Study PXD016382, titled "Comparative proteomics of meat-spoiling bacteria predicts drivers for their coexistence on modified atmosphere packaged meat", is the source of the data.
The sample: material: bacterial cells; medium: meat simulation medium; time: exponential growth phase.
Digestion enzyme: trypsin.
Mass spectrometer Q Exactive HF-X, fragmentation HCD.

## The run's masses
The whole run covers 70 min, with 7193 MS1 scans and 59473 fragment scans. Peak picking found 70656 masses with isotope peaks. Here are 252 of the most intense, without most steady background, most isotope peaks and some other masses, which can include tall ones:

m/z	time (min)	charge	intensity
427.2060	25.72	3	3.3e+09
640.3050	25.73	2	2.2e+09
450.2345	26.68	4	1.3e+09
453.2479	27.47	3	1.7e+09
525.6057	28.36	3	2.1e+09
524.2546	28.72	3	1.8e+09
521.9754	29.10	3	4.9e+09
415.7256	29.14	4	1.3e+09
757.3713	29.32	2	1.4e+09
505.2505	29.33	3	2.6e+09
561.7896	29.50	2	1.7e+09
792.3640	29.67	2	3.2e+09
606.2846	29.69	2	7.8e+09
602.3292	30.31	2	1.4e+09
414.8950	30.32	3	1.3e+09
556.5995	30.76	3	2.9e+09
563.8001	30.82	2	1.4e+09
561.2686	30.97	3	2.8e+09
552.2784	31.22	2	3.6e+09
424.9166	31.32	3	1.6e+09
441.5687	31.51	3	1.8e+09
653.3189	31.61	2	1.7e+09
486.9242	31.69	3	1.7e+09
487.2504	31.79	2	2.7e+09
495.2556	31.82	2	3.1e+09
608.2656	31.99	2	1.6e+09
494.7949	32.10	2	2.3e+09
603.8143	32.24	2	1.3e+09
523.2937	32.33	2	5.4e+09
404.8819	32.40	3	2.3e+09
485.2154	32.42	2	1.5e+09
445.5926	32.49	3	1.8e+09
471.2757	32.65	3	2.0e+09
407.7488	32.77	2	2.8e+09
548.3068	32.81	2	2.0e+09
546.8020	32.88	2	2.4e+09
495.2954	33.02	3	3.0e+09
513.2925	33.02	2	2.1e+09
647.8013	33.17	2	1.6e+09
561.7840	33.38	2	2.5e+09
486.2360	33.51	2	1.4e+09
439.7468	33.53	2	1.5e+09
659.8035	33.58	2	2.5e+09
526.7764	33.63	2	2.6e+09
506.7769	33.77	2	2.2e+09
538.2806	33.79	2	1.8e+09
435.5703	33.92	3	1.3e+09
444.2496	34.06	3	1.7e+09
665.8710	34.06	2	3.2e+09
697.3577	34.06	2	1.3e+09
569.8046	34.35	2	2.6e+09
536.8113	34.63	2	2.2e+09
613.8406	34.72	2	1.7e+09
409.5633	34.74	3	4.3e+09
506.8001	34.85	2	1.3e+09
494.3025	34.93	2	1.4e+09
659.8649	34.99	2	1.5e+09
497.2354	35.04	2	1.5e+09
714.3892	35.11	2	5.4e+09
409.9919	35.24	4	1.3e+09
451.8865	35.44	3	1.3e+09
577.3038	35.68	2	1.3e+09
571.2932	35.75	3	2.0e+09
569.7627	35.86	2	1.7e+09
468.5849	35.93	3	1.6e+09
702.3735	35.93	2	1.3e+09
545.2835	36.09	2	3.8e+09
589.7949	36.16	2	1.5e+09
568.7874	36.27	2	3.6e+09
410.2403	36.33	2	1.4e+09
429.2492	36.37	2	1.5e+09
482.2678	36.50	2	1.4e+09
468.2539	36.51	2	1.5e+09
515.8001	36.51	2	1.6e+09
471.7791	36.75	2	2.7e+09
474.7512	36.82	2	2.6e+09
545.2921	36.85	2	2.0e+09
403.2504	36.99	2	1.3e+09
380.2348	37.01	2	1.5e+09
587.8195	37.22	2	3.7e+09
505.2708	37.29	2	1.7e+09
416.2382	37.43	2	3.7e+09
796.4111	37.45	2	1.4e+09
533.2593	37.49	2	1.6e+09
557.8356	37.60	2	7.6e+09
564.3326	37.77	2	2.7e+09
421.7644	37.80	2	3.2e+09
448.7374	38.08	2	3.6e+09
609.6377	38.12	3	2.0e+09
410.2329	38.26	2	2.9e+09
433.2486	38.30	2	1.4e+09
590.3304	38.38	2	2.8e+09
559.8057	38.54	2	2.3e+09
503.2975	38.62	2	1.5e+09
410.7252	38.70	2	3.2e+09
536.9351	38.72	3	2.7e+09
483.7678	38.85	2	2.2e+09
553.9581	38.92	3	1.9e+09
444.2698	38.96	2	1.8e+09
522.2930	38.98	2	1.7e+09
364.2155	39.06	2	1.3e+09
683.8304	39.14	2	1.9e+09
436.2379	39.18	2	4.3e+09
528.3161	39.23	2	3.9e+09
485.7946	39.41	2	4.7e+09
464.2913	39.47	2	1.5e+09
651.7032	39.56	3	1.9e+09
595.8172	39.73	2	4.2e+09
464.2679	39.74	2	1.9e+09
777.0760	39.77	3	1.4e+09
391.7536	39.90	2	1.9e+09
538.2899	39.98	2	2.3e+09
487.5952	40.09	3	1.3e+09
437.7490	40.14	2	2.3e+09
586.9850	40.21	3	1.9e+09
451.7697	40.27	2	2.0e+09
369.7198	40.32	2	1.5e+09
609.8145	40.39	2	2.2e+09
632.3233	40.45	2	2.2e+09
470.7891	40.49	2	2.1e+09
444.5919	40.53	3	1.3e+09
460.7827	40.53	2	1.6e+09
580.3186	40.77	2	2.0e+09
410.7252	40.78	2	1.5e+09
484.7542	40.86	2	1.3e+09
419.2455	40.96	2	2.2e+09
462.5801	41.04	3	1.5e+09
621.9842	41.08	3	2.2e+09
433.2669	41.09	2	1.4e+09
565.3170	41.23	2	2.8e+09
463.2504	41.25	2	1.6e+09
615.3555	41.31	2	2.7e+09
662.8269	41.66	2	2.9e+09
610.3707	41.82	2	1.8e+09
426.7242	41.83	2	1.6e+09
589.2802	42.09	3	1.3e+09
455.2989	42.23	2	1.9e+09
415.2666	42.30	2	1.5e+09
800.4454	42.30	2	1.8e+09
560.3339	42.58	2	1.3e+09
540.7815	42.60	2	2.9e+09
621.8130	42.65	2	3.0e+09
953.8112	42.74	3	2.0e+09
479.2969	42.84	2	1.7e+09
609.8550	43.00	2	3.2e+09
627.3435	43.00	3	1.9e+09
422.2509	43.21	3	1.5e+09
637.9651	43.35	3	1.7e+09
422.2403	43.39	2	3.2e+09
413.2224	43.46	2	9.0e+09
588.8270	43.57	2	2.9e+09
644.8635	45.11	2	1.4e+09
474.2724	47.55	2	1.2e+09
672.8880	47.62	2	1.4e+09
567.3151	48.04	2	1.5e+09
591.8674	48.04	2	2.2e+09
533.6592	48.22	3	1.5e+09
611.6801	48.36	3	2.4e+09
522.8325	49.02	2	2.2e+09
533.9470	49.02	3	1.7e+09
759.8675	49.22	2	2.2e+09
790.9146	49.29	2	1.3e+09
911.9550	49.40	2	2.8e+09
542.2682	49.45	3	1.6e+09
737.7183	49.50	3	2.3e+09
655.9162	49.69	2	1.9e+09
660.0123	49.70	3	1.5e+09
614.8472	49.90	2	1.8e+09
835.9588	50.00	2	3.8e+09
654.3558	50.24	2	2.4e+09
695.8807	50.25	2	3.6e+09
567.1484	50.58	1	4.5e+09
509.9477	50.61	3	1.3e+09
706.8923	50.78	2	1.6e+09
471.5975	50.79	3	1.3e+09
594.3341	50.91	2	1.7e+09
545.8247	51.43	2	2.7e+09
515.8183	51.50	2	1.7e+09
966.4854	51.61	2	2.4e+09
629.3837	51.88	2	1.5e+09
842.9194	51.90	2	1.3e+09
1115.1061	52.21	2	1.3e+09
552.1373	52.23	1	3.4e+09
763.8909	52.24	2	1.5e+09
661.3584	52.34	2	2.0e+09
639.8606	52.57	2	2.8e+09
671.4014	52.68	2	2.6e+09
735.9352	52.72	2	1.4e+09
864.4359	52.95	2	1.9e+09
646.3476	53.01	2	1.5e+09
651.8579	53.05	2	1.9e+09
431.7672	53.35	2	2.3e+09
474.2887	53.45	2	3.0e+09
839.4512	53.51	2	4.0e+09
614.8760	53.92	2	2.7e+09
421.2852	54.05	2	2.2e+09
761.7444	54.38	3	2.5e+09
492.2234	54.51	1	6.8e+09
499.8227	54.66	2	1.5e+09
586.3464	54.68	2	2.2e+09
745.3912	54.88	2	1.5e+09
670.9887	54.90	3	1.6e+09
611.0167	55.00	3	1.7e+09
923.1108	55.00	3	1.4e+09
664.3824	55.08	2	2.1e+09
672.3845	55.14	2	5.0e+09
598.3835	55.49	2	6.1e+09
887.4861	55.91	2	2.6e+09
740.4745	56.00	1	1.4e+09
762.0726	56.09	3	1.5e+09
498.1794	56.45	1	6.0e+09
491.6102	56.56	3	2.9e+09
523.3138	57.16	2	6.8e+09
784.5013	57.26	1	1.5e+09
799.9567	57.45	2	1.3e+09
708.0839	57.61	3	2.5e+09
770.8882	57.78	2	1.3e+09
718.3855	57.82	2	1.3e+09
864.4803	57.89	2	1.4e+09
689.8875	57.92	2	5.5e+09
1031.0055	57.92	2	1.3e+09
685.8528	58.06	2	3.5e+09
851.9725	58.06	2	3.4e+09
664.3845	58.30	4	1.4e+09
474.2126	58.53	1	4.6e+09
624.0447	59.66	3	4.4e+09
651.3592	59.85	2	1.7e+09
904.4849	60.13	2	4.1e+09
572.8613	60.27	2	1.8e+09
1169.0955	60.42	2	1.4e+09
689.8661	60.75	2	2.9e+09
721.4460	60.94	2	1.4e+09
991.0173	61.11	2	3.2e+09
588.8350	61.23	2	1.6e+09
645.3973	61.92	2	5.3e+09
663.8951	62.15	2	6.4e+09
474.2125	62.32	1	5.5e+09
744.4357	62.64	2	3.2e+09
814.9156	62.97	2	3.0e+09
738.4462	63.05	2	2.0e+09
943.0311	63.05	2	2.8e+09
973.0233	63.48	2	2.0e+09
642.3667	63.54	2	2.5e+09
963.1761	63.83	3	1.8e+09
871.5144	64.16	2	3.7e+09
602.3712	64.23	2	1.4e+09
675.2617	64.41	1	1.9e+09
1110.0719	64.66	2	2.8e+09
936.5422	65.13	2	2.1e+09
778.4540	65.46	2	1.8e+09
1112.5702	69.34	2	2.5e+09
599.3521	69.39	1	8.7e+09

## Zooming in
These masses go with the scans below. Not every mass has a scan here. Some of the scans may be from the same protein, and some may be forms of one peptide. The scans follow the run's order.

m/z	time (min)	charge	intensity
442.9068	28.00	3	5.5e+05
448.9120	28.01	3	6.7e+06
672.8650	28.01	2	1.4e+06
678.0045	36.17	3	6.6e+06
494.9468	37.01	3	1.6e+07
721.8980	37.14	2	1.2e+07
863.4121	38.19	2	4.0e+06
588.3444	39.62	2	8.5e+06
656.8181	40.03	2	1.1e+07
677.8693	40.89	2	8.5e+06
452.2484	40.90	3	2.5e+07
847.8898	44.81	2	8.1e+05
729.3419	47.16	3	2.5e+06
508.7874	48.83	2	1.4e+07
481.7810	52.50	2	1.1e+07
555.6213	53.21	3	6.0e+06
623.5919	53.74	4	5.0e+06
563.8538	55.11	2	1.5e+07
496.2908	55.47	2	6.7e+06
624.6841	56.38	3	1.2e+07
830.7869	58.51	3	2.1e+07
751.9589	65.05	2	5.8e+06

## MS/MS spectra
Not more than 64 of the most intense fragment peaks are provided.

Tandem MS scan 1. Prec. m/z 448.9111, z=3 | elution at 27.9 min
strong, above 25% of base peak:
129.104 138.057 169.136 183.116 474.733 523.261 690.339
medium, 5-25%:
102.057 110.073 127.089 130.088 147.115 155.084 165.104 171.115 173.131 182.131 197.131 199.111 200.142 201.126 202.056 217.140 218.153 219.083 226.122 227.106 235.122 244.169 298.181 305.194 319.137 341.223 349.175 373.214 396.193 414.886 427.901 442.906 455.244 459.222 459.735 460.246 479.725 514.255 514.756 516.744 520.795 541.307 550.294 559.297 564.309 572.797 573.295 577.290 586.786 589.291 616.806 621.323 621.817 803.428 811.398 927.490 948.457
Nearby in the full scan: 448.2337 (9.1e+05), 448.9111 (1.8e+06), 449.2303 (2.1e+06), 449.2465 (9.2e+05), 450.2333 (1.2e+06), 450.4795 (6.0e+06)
Fragment matches: 147.115 is y1 +K | 373.214 is y3 +PE | 460.246 is y4 +S | 589.291 is y5 +E | 690.339 is y6 +T | 803.428 is y7 +I | 559.297 is y10++ +ADK | 129.104 is y1-H2O | 130.088 is y1-NH3 | 550.294 is y10-H2O++ | 396.193 is b4-H2O | 200.142 is a2 | 442.906 is p-H2O+++ | 102.057 is imm. E
Potential peptides:
  QVADKITESPEK (99%)
Source protein: Cof-type HAD-IIB family hydrolase (MX635_02145, A0AAW8R5W2)

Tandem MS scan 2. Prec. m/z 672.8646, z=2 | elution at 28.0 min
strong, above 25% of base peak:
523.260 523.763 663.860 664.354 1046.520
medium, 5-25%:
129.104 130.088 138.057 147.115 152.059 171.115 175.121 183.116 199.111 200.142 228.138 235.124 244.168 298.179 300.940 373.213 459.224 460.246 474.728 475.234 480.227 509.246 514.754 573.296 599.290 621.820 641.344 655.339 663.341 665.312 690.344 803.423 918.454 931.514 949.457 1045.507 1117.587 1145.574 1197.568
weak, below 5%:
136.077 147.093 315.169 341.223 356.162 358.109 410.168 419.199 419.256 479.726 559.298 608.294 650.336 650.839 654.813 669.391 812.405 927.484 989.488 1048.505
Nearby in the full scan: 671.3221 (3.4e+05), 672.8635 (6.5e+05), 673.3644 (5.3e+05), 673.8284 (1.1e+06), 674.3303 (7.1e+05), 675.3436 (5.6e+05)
Same neutral mass as scan 1, at another charge and at about the same time. The peaks in common include scan 1's y1, y3, y4, y6, y7 and y10++.
Fragment matches: 147.115 is y1 +K | 373.213 is y3 +PE | 460.246 is y4 +S | 690.344 is y6 +TE | 803.423 is y7 +I | 931.514 is y8 +K | 1117.587 is y10 +AD | 559.298 is y10++ | 228.138 is b2 +QV | 129.104 is y1-H2O | 130.088 is y1-NH3 | 200.142 is a2 | 663.860 is p-H2O++ | 664.354 is p-NH3++ | 171.115 is VA internal | 315.169 is ADK internal
Potential peptides:
  QVADKITESPEK (99%)
Source protein: Cof-type HAD-IIB family hydrolase (MX635_02145, A0AAW8R5W2)

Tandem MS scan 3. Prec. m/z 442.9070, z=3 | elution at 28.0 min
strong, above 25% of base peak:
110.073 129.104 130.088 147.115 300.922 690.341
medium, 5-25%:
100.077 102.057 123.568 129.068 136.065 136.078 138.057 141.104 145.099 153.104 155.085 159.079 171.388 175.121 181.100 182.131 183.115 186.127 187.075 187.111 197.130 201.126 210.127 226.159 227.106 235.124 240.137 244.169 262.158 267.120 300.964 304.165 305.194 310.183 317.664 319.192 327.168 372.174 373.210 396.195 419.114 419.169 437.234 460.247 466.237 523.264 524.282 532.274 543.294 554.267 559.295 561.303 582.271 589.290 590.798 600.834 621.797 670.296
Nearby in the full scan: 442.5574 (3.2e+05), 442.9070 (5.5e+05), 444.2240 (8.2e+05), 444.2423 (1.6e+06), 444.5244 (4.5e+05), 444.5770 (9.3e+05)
Against scan 1, the neutral mass is about 18.01 Da lighter. Shared peaks include that scan's y1, y3, y4, y5 and y6.
Fragment matches: 147.115 is y1 +K | 373.210 is y3 +PE | 187.111 is y3++ | 460.247 is y4 +S | 589.290 is y5 +E | 690.341 is y6 +T | 396.195 is b4 | 319.192 is b6++ +KI | 590.798 is b11++ | 129.104 is y1-H2O | 130.088 is y1-NH3 | 210.127 is b2-H2O | 310.183 is b6-H2O++ | 437.234 is p-NH3+++ | 102.057 is imm. E
Potential peptides:
  QVAD[Dehydrated]KITESPEK (70%)
Source protein: Cof-type HAD-IIB family hydrolase (MX635_02145, A0AAW8R5W2), if the peptide is right

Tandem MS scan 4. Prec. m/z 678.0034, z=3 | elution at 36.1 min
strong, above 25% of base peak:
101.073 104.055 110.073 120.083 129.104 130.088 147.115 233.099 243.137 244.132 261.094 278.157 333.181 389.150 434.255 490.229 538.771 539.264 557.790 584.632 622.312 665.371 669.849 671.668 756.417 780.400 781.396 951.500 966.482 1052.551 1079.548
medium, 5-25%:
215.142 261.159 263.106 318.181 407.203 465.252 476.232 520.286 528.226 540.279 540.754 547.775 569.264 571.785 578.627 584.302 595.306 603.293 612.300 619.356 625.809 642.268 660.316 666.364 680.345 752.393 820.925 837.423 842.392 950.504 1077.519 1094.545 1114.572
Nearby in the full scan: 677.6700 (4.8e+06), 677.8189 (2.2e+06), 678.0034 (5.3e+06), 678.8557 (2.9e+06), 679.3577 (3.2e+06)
Fragment matches: 147.115 is y1 +K | 261.159 is y2 +N | 318.181 is y3 +G | 465.252 is y4 +F | 680.345 is y6 +SQ | 781.396 is y7 +T | 951.500 is y9 +GL | 1052.551 is y10 +T | 595.306 is y11++ +H | 752.393 is y14++ +NVT | 820.925 is y15++ +H | 263.106 is b2 +FD | 528.226 is b4 +QH | 642.268 is b5 +N | 842.392 is b7 +VT | 490.229 is b8++ +H | 540.754 is b9++ +T | 569.264 is b10++ +G | 625.809 is b11++ +L | 129.104 is y1-H2O | 130.088 is y1-NH3 | 244.132 is y2-NH3 | 671.668 is p-H2O+++ | 101.073 is imm. Q | 110.073 is imm. H | 120.083 is imm. F
Potential peptides:
  FDQHNVTHTGLTSQFGNK as its M+1 isotope (99%)
Source protein: Ring-cleaving dioxygenase (MX635_10065, A0AAW8RAF0)

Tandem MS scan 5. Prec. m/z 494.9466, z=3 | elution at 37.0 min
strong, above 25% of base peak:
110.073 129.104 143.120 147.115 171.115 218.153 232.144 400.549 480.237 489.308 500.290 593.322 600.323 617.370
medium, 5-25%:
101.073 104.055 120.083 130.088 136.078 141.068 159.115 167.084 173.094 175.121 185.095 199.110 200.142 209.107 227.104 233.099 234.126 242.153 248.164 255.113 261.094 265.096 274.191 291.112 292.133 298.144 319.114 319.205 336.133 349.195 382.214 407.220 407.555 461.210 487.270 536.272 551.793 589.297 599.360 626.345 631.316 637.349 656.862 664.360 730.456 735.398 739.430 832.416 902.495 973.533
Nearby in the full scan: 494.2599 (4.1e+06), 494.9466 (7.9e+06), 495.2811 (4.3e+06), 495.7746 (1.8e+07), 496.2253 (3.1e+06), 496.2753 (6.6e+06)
Fragment matches: 147.115 is y1 +K | 626.345 is y5 | 739.430 is y6 +L | 902.495 is y7 +Y | 973.533 is y8 +A | 487.270 is y8++ | 551.793 is y9++ +E | 600.323 is y10++ +P | 400.549 is y10+++ | 656.862 is y11++ +L | 171.115 is b2 +AV | 129.104 is y1-H2O | 130.088 is y1-NH3 | 143.120 is a2 | 298.144 is PEA internal | 461.210 is PEAY internal | 480.237 is HGER internal | 110.073 is imm. H | 136.078 is imm. Y
Potential peptides:
  AVLPEAYLHGERK (99%)
Source protein: Hydrolase (CKN69_10675, A0A5F0MCD3)

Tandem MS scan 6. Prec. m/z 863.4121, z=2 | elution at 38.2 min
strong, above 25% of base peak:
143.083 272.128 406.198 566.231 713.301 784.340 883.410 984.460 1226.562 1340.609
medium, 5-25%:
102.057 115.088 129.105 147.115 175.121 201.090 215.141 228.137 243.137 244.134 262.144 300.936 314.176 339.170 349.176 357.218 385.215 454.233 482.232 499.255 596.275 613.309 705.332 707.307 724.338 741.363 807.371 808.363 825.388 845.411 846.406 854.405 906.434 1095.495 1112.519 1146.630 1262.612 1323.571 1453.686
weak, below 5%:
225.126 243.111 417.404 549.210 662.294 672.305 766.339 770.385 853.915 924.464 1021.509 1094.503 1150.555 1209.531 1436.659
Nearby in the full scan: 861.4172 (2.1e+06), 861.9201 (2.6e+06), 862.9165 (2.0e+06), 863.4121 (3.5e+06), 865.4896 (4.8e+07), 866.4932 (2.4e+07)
Fragment matches: 147.115 is y1 +K | 262.144 is y2 +D | 349.176 is y3 +S | 406.198 is y4 +G | 566.231 is y5 +C[Carbamidomethyl] | 713.301 is y6 +F | 784.340 is y7 +A | 883.410 is y8 +V | 984.460 is y9 +T | 1112.519 is y10 +Q | 1226.562 is y11 +N | 1340.609 is y12 +N | 1453.686 is y13 +L | 143.083 is b2 +AA | 272.128 is b3 +E | 385.215 is b4 +L | 499.255 is b5 +N | 741.363 is b7 +NQ | 129.105 is y1-H2O | 549.210 is y5-NH3 | 1094.503 is y10-H2O | 1095.495 is y10-NH3 | 1209.531 is y11-NH3 | 1323.571 is y12-NH3 | 662.294 is y12-NH3++ | 1436.659 is y13-NH3 | 482.232 is b5-NH3 | 596.275 is b6-NH3 | 724.338 is b7-NH3 | 825.388 is b8-NH3 | 115.088 is a2 | 244.134 is a3 | 357.218 is a4 | 201.090 is AE internal | 215.141 is EL-CO internal | 225.126 is EL-H2O internal | 228.137 is LN internal | 243.111 is NQ internal | 243.137 is EL internal | 314.176 is AEL internal | 102.057 is imm. E
Potential peptides:
  AAELNNQTVAFC[Carbamidomethyl]GSDK as its M+1 isotope (99%)
Source protein: Cof-type HAD-IIB family hydrolase (MX635_02145, A0AAW8R5W2)

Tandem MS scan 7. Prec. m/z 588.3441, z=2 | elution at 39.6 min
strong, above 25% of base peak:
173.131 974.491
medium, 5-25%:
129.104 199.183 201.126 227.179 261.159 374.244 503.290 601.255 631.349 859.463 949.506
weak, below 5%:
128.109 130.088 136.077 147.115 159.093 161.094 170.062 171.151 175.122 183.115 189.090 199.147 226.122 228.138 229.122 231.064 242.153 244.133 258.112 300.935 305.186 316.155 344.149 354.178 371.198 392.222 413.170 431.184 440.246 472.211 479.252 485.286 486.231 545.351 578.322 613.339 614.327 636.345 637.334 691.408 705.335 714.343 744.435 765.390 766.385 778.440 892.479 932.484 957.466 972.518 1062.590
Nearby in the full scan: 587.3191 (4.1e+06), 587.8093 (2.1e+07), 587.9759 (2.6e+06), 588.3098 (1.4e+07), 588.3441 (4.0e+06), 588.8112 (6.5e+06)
Fragment matches: 147.115 is y1 +K | 392.222 is y4 +ASS | 479.252 is y5 +S | 578.322 is y6 +V | 691.408 is y7 +L | 778.440 is y8 +S | 892.479 is y9 +N | 949.506 is y10 +G | 1062.590 is y11 +L | 227.179 is b2 +IL | 129.104 is y1-H2O | 130.088 is y1-NH3 | 932.484 is y10-NH3 | 199.183 is a2
Potential peptides:
  ILGNSLVSASSK (99%)
Source protein: Cof-type HAD-IIB family hydrolase (MX635_02145, A0AAW8R5W2)
Looks chimeric with: SIDDIQELNK (2+, m/z 587.81): 201.126 is b2 | 261.159 is y2 | 316.155 is b3 | 374.244 is y3 | 431.184 is b4 | 503.290 is y4 | 631.349 is y5 | 744.435 is y6 | 859.463 is y7 | 974.491 is y8

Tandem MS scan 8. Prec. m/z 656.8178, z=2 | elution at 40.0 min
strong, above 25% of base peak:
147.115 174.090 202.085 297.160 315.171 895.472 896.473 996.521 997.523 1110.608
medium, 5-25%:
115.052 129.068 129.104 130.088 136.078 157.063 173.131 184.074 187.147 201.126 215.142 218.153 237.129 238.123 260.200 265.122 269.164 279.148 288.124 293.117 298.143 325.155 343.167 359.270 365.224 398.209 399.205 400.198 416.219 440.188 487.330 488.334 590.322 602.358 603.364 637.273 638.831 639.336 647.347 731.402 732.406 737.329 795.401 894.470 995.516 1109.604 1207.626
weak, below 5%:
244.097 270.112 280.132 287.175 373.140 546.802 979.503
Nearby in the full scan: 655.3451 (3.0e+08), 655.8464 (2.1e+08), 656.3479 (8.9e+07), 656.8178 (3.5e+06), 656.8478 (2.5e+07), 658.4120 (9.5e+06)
Fragment matches: 147.115 is y1 +K | 218.153 is y2 +A | 795.401 is y7 | 894.470 is y8 +V | 288.124 is b3 +ESA | 129.104 is y1-H2O | 130.088 is y1-NH3 | 201.126 is y2-NH3 | 270.112 is b3-H2O | 136.078 is imm. Y
Potential peptides:
  ESAMVN[Deamidated]GYELAK (75%)
Source protein: Hydrolase (CKN69_10675, A0A5F0MCD3), if the peptide is right

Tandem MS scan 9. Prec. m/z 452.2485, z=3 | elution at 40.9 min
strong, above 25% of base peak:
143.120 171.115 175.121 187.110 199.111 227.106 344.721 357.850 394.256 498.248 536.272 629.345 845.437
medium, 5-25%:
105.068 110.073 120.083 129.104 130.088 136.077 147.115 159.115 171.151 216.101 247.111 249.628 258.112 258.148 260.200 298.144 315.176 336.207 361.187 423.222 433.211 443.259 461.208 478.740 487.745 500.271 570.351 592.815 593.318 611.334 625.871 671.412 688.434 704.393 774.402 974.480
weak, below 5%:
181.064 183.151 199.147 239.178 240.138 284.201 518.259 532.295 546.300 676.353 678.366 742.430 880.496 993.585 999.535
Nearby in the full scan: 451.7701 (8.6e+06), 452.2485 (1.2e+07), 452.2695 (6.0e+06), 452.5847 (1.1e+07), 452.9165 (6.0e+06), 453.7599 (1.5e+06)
Against scan 5, the neutral mass is about 128.09 Da lighter. The peaks in common include that scan's b2. Shifted by that mass, divided by the ion's charge: scan 5's y5 to 498.248 (y4 here), y6 to 611.334 (y5 here), y7 to 774.402 (y6 here), y8 to 845.437 (y7 here), y8++ to 423.222 (y7++ here).
Fragment matches: 175.121 is y1 +R | 361.187 is y3 +GE | 498.248 is y4 +H | 249.628 is y4++ | 611.334 is y5 +L | 774.402 is y6 +Y | 845.437 is y7 +A | 423.222 is y7++ | 974.480 is y8 +E | 487.745 is y8++ | 536.272 is y9++ +P | 357.850 is y9+++ | 592.815 is y10++ +L | 171.115 is b2 +AV | 284.201 is b3 +L | 593.318 is y5-H2O | 478.740 is y8-H2O++ | 143.120 is a2 | 199.111 is PE-CO internal | 227.106 is PE internal | 298.144 is PEA internal | 461.208 is PEAY internal | 110.073 is imm. H | 136.077 is imm. Y
Potential peptides:
  AVLPEAYLHGER (99%)
Source protein: Hydrolase (CKN69_10675, A0A5F0MCD3)
Looks chimeric with: GLSVADALPGGKDR (3+, m/z 452.59): 258.148 is b3 | 629.345 is y6 | 742.430 is y7 | 999.535 is y10

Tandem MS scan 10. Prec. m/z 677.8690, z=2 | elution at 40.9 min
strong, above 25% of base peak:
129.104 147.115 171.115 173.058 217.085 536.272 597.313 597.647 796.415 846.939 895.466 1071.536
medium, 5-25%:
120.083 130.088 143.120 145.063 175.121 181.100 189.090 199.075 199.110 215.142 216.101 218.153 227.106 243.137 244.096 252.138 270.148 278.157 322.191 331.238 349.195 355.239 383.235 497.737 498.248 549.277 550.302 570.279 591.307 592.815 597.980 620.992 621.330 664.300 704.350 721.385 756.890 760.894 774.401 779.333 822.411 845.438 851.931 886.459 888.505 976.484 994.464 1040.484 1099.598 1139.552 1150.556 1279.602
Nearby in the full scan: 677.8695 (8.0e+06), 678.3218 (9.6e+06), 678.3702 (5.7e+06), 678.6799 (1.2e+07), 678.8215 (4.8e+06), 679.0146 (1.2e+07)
The same neutral mass as scan 9, at another charge and at about the same time. Recurring here: scan 9's b2, y1, y4, y6, y7, y9++ and y10++.
Fragment matches: 175.121 is y1 +R | 498.248 is y4 +HGE | 774.401 is y6 +YL | 845.438 is y7 +A | 1071.536 is y9 +PE | 536.272 is y9++ | 592.815 is y10++ +L | 171.115 is b2 +AV | 143.120 is a2
Potential peptides:
  AVLPEAYLHGER (90%)
Source protein: Hydrolase (CKN69_10675, A0A5F0MCD3)

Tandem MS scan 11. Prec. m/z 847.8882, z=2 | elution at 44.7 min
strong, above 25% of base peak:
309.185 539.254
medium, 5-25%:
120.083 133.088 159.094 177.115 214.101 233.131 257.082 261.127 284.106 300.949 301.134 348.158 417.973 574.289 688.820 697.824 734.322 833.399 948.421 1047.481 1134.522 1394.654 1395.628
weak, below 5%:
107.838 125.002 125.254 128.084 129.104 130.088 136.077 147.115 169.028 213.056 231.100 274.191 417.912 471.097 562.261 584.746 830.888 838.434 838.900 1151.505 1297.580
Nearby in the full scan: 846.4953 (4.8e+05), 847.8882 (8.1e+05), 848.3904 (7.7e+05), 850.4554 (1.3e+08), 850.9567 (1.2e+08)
Fragment matches: 147.115 is y1 +K | 574.289 is y6 | 734.322 is y7 +C[Carbamidomethyl] | 833.399 is y8 +V | 948.421 is y9 +D | 1047.481 is y10 +V | 1134.522 is y11 +S | 1297.580 is y12 +Y | 697.824 is y13++ +P | 301.134 is b2 +WN | 129.104 is y1-H2O | 130.088 is y1-NH3 | 688.820 is y13-H2O++ | 284.106 is b2-NH3 | 348.158 is PYS internal | 562.261 is PYSVD internal | 136.077 is imm. Y | 159.094 is imm. W
Potential peptides:
  WNPYSVDVC[Carbamidomethyl]PEGGSK (99%)
Source protein: Cof-type HAD-IIB family hydrolase (MX635_02145, A0AAW8R5W2)

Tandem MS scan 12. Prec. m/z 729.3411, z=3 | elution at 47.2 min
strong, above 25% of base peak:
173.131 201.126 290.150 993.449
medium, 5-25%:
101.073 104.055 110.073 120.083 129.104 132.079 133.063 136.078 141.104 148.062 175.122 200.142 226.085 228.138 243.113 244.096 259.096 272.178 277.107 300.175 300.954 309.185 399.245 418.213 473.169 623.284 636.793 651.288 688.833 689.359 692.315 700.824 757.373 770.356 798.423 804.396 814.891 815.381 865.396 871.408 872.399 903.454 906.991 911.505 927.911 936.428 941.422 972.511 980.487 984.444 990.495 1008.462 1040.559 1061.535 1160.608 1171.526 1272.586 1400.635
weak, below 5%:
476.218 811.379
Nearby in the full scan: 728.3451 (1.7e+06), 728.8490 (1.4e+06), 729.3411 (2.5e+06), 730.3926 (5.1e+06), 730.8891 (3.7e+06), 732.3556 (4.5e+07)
Fragment matches: 175.122 is y1 +R | 290.150 is y2 +D | 476.218 is y4 +AD | 623.284 is y5 +F | 770.356 is y6 +F | 871.408 is y7 +T | 1008.462 is y8 +H | 1171.526 is y9 +Y | 1272.586 is y10 +T | 636.793 is y10++ | 1400.635 is y11 +Q | 700.824 is y11++ | 757.373 is y12++ +I | 814.891 is y13++ +D | 872.399 is y14++ +D | 936.428 is y15++ +Q | 993.449 is y16++ +N | 201.126 is b2 +TV | 692.315 is y11-NH3++ | 927.911 is y15-NH3++ | 984.444 is y16-H2O++ | 173.131 is a2 | 243.113 is NQ internal | 244.096 is QD internal | 473.169 is NQDD internal | 101.073 is imm. Q | 110.073 is imm. H | 120.083 is imm. F | 136.078 is imm. Y
Potential peptides:
  TVNQDDIQTYHTFFADDR (99%)
Source protein: Ring-cleaving dioxygenase (MX635_10065, A0AAW8RAF0)

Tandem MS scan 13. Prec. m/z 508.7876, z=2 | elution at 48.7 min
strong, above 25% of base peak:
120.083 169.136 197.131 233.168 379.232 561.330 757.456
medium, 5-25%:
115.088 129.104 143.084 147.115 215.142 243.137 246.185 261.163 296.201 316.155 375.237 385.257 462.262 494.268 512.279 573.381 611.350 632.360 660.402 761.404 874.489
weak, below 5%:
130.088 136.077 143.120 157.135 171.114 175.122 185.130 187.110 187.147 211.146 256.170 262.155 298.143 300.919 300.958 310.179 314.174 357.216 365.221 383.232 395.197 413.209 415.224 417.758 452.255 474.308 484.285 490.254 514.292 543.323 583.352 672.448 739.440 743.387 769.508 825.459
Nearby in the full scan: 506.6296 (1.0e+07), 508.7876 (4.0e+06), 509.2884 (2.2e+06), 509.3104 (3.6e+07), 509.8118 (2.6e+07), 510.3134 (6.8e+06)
Fragment matches: 175.122 is y1 +R | 262.155 is y2 +S | 375.237 is y3 +I | 632.360 is y5 +AW | 761.404 is y6 +E | 874.489 is y7 +L | 143.084 is b2 +AA | 256.170 is b3 +L | 743.387 is y6-H2O | 115.088 is a2
Potential peptides:
  AALEAWISR (90%)
Source protein: Ring-cleaving dioxygenase (MX635_10065, A0AAW8RAF0)
Looks chimeric with: FLPVVSEVK (2+, m/z 509.31): 147.115 is y1 | 246.185 is y2 | 261.163 is b2 | 462.262 is y4 | 561.330 is y5 | 660.402 is y6 | 757.456 is y7

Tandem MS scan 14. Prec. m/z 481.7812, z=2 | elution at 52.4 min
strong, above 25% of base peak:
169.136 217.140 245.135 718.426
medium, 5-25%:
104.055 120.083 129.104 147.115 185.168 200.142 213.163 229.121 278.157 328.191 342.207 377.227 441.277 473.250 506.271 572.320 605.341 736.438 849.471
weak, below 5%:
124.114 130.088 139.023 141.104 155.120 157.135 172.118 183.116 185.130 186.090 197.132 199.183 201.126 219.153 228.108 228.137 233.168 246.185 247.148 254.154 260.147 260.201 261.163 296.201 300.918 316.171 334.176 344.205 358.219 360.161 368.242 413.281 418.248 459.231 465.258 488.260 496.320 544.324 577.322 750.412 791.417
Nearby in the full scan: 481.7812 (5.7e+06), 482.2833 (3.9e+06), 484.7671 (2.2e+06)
Fragment matches: 147.115 is y1 +K | 278.157 is y2 +M | 377.227 is y3 +V | 506.271 is y4 +E | 605.341 is y5 +V | 718.426 is y6 +L | 849.471 is y7 +M | 245.135 is b2 +LM | 358.219 is b3 +L | 129.104 is y1-H2O | 130.088 is y1-NH3 | 260.147 is y2-H2O | 488.260 is y4-H2O | 217.140 is a2 | 185.168 is LV-CO internal | 201.126 is VE-CO internal | 213.163 is LV internal | 229.121 is VE internal | 328.191 is VEV internal | 342.207 is LVE internal | 344.205 is MLV internal | 360.161 is EVM internal | 441.277 is LVEV internal | 459.231 is VEVM internal | 473.250 is MLVE internal | 104.055 is imm. M
Potential peptides:
  LMLVEVMK (99%)
Source protein: Ring-cleaving dioxygenase (MX635_10065, A0AAW8RAF0)

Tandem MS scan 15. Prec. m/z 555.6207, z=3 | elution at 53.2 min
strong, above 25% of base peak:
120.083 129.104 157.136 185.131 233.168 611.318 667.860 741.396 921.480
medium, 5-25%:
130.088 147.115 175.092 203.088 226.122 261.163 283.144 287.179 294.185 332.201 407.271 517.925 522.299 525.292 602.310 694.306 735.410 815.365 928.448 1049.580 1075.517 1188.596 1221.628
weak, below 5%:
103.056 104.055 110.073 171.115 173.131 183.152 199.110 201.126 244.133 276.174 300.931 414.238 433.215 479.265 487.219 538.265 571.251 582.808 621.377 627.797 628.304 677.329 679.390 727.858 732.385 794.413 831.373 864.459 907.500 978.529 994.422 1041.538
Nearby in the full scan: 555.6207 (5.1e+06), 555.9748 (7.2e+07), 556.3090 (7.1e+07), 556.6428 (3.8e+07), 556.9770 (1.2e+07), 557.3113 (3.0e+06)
Fragment matches: 147.115 is y1 +K | 694.306 is y6 | 831.373 is y7 +H | 994.422 is y8 +Y | 571.251 is y9++ +F | 627.797 is y10++ +L | 677.329 is y11++ +V | 727.858 is y12++ +T | 517.925 is y13+++ +P | 129.104 is y1-H2O | 130.088 is y1-NH3 | 294.185 is b3-H2O | 183.152 is a2 | 110.073 is imm. H | 120.083 is imm. F | 628.304 is y10++ isotope
Potential peptides:
  LPTVLFYHGWGSC[Carbamidomethyl]K (99%)
Source protein: Hydrolase (CKN69_10675, A0A5F0MCD3)
Looks chimeric with: ALFLGDKGENVDLFK (3+, m/z 555.97): 185.131 is b2 | 332.201 is b3 | 407.271 is y3 | 522.299 is y4 | 735.410 is y6 | 864.459 is y7 | 921.480 is y8 | 1049.580 is y9 | 1221.628 is y11

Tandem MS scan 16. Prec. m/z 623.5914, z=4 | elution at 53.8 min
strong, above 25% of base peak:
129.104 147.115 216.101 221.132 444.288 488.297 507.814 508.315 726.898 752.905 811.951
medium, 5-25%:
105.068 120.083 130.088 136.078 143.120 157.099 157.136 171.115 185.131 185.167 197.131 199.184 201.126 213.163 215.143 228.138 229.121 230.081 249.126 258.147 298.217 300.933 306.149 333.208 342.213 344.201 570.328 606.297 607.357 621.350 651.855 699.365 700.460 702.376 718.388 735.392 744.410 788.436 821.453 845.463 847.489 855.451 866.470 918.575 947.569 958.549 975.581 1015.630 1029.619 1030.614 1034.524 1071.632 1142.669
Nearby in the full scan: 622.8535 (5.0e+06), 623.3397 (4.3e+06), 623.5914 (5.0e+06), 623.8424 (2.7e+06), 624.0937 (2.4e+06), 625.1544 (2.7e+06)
Fragment matches: 147.115 is y1 +K | 444.288 is y4 +PSI | 607.357 is y5 +Y | 744.410 is y6 +H | 845.463 is y7 +T | 958.549 is y8 +L | 1071.632 is y9 +L | 1142.669 is y10 +A | 651.855 is y11++ +C[Carbamidomethyl] | 702.376 is y12++ +T | 752.905 is y13++ +T | 866.470 is y16++ +GGI | 171.115 is b2 +IG | 129.104 is y1-H2O | 130.088 is y1-NH3 | 855.451 is b10-H2O | 143.120 is a2 | 228.138 is GGI internal | 258.147 is GVT internal | 298.217 is ALL internal | 136.078 is imm. Y
Potential peptides:
  IGVTGLSMGGITTC[Carbamidomethyl]ALLTHYPSIK as its M+1 isotope (99%)
Source protein: Hydrolase (CKN69_10675, A0A5F0MCD3)

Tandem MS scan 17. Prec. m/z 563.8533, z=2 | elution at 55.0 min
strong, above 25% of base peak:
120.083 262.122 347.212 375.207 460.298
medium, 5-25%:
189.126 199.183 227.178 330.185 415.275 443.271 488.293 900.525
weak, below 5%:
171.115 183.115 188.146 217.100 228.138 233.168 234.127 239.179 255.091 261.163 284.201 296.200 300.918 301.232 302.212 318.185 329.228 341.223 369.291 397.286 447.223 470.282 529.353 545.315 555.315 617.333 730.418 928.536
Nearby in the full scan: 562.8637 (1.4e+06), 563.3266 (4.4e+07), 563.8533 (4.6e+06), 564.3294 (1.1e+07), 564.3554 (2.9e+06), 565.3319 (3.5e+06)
Fragment matches: -
Potential peptides: unidentified

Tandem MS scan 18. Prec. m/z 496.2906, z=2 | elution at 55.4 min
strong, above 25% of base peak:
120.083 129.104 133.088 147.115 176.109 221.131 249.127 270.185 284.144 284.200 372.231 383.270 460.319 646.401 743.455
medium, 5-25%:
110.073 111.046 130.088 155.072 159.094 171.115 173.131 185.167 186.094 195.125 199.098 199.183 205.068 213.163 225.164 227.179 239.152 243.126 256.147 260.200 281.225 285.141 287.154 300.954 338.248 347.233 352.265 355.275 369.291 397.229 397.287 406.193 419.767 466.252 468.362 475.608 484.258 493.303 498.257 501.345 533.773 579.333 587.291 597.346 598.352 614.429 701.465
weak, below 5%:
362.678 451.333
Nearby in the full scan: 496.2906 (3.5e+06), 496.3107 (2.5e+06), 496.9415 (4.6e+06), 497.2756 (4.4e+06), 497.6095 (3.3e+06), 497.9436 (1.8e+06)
Fragment matches: 147.115 is y1 +K | 260.200 is y2 +L | 347.233 is y3 +S | 460.319 is y4 +L | 646.401 is y5 +W | 743.455 is y6 +P | 372.231 is y6++ | 249.127 is b2 +FT | 129.104 is y1-H2O | 130.088 is y1-NH3 | 221.131 is a2 | 256.147 is PW-CO internal | 284.144 is PW internal | 397.229 is PWL internal | 597.346 is PWLSL internal | 120.083 is imm. F | 159.094 is imm. W
Potential peptides:
  FTPWLSLK (99%)
Source protein: Post-transcriptional regulator (CKN69_12385, A0A5F0MT13)

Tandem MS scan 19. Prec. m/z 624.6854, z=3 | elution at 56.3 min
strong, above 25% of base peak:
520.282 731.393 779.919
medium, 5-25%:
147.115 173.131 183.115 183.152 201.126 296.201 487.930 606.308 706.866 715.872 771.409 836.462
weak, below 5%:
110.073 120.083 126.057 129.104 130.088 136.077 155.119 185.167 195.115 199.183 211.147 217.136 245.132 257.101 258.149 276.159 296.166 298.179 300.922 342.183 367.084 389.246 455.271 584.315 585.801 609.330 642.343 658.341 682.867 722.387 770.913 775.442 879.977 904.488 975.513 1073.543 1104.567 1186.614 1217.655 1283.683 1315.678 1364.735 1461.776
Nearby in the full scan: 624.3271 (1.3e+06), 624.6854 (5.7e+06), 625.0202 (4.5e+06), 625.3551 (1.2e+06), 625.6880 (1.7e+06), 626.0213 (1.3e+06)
Fragment matches: 147.115 is y1 +K | 276.159 is y2 +E | 389.246 is y3 +I | 775.442 is y6 +RTE | 904.488 is y7 +E | 1104.567 is y9 +EA | 1217.655 is y10 +L | 609.330 is y10++ | 1364.735 is y11 +F | 682.867 is y11++ | 1461.776 is y12 +P | 731.393 is y12++ | 779.919 is y13++ +P | 520.282 is y13+++ | 836.462 is y14++ +L | 879.977 is y15++ +S | 201.126 is b2 +LS | 129.104 is y1-H2O | 130.088 is y1-NH3 | 258.149 is y2-H2O | 722.387 is y12-H2O++ | 770.913 is y13-H2O++ | 771.409 is y13-NH3++ | 183.115 is b2-H2O | 296.201 is b3-H2O | 173.131 is a2 | 183.152 is LP-CO internal | 195.115 is PP internal | 211.147 is LP internal | 217.136 is PF-CO internal | 245.132 is PF internal | 298.179 is SLP internal | 342.183 is PPF internal | 455.271 is LPPF internal | 584.315 is PPFLE internal | 120.083 is imm. F
Potential peptides:
  LSLPPFLEAERTEIEK (99%)
Source protein: a variant or close relative of Ring-cleaving dioxygenase (MX635_10065, A0AAW8RAF0)

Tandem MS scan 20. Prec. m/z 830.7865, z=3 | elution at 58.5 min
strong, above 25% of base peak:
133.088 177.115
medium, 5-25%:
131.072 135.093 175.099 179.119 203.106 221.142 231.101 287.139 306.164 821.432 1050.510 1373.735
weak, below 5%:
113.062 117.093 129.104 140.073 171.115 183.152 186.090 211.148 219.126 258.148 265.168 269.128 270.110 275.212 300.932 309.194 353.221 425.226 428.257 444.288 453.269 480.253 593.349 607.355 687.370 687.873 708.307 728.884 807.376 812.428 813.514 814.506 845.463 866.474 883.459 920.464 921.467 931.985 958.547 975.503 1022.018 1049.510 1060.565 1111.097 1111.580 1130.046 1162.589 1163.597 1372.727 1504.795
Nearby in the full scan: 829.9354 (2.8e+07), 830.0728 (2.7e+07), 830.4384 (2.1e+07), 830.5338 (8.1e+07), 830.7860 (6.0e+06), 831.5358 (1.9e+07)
Fragment matches: 444.288 is y4 | 607.355 is y5 +Y | 845.463 is y7 +TH | 958.547 is y8 +L | 1504.795 is y13 | 866.474 is y16++ +GGI | 931.985 is y17++ +M | 975.503 is y18++ +S | 1060.565 is y20++ +GL | 1111.097 is y21++ +T | 171.115 is b2 +IG | 428.257 is b5 +VTG | 129.104 is y1-H2O | 353.221 is b4-H2O
Potential peptides:
  IGVTGLSMGGITTC[Carbamidomethyl]ALLTHYPSIK (90%)
Source protein: Hydrolase (CKN69_10675, A0A5F0MCD3)

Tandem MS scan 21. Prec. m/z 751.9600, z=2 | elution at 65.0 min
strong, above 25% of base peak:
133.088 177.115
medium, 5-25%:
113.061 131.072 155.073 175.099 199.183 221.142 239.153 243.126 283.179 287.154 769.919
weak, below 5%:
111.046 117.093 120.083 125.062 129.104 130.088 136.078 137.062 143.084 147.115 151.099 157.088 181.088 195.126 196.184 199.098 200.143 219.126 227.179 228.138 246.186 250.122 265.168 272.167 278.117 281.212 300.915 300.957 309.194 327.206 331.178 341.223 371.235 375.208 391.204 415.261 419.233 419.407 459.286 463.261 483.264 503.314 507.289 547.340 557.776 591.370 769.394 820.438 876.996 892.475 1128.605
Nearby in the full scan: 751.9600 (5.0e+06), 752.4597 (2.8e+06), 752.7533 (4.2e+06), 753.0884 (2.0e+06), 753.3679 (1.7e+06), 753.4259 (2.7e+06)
Fragment matches: -
Potential peptides: unidentified

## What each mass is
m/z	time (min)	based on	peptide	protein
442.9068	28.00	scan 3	QVAD[Dehydrated]KITESPEK (uncertain)	Cof-type HAD-IIB family hydrolase (A0AAW8R5W2), if the peptide is right
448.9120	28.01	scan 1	QVADKITESPEK	Cof-type HAD-IIB family hydrolase (A0AAW8R5W2)
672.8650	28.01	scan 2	QVADKITESPEK	Cof-type HAD-IIB family hydrolase (A0AAW8R5W2)
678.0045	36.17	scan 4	FDQHNVTHTGLTSQFGNK as its M+1 isotope	Ring-cleaving dioxygenase (A0AAW8RAF0)
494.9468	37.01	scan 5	AVLPEAYLHGERK	Hydrolase (A0A5F0MCD3)
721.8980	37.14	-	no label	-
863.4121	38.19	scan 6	AAELNNQTVAFC[Carbamidomethyl]GSDK as its M+1 isotope	Cof-type HAD-IIB family hydrolase (A0AAW8R5W2)
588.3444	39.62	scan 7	ILGNSLVSASSK	Cof-type HAD-IIB family hydrolase (A0AAW8R5W2)
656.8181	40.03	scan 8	ESAMVN[Deamidated]GYELAK (uncertain)	Hydrolase (A0A5F0MCD3), if the peptide is right
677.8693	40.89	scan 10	AVLPEAYLHGER	Hydrolase (A0A5F0MCD3)
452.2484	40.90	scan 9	AVLPEAYLHGER	Hydrolase (A0A5F0MCD3)
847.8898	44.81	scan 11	WNPYSVDVC[Carbamidomethyl]PEGGSK	Cof-type HAD-IIB family hydrolase (A0AAW8R5W2)
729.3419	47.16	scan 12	TVNQDDIQTYHTFFADDR	Ring-cleaving dioxygenase (A0AAW8RAF0)
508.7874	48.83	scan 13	AALEAWISR	Ring-cleaving dioxygenase (A0AAW8RAF0)
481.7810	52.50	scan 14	LMLVEVMK	Ring-cleaving dioxygenase (A0AAW8RAF0)
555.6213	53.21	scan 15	LPTVLFYHGWGSC[Carbamidomethyl]K	Hydrolase (A0A5F0MCD3)
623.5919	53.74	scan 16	IGVTGLSMGGITTC[Carbamidomethyl]ALLTHYPSIK as its M+1 isotope	Hydrolase (A0A5F0MCD3)
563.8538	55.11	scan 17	no label	-
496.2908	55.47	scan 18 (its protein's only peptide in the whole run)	FTPWLSLK	Post-transcriptional regulator (A0A5F0MT13) (rests on one peptide)
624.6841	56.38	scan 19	LSLPPFLEAERTEIEK	a variant or close relative of Ring-cleaving dioxygenase (A0AAW8RAF0)
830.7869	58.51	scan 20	IGVTGLSMGGITTC[Carbamidomethyl]ALLTHYPSIK	Hydrolase (A0A5F0MCD3)
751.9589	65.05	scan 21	no label	-

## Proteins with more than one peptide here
- Scans 1, 2, 6, 7 and 11: 4 peptides of Cof-type HAD-IIB family hydrolase (MX635_02145, A0AAW8R5W2). These scans cover residues 92-119, 189-203 and 252-263 of its 279 residues. Scan 3 may belong here too.
- Scans 4, 12, 13, 14 and 19: 5 peptides of Ring-cleaving dioxygenase (MX635_10065, A0AAW8RAF0) or of its close relatives.
- Scans 5, 9, 10, 15, 16 and 20: 4 peptides of Hydrolase (CKN69_10675, A0A5F0MCD3). These scans cover residues 27-40, 57-69 and 110-133 of its 253 residues. Scan 8 may belong here too.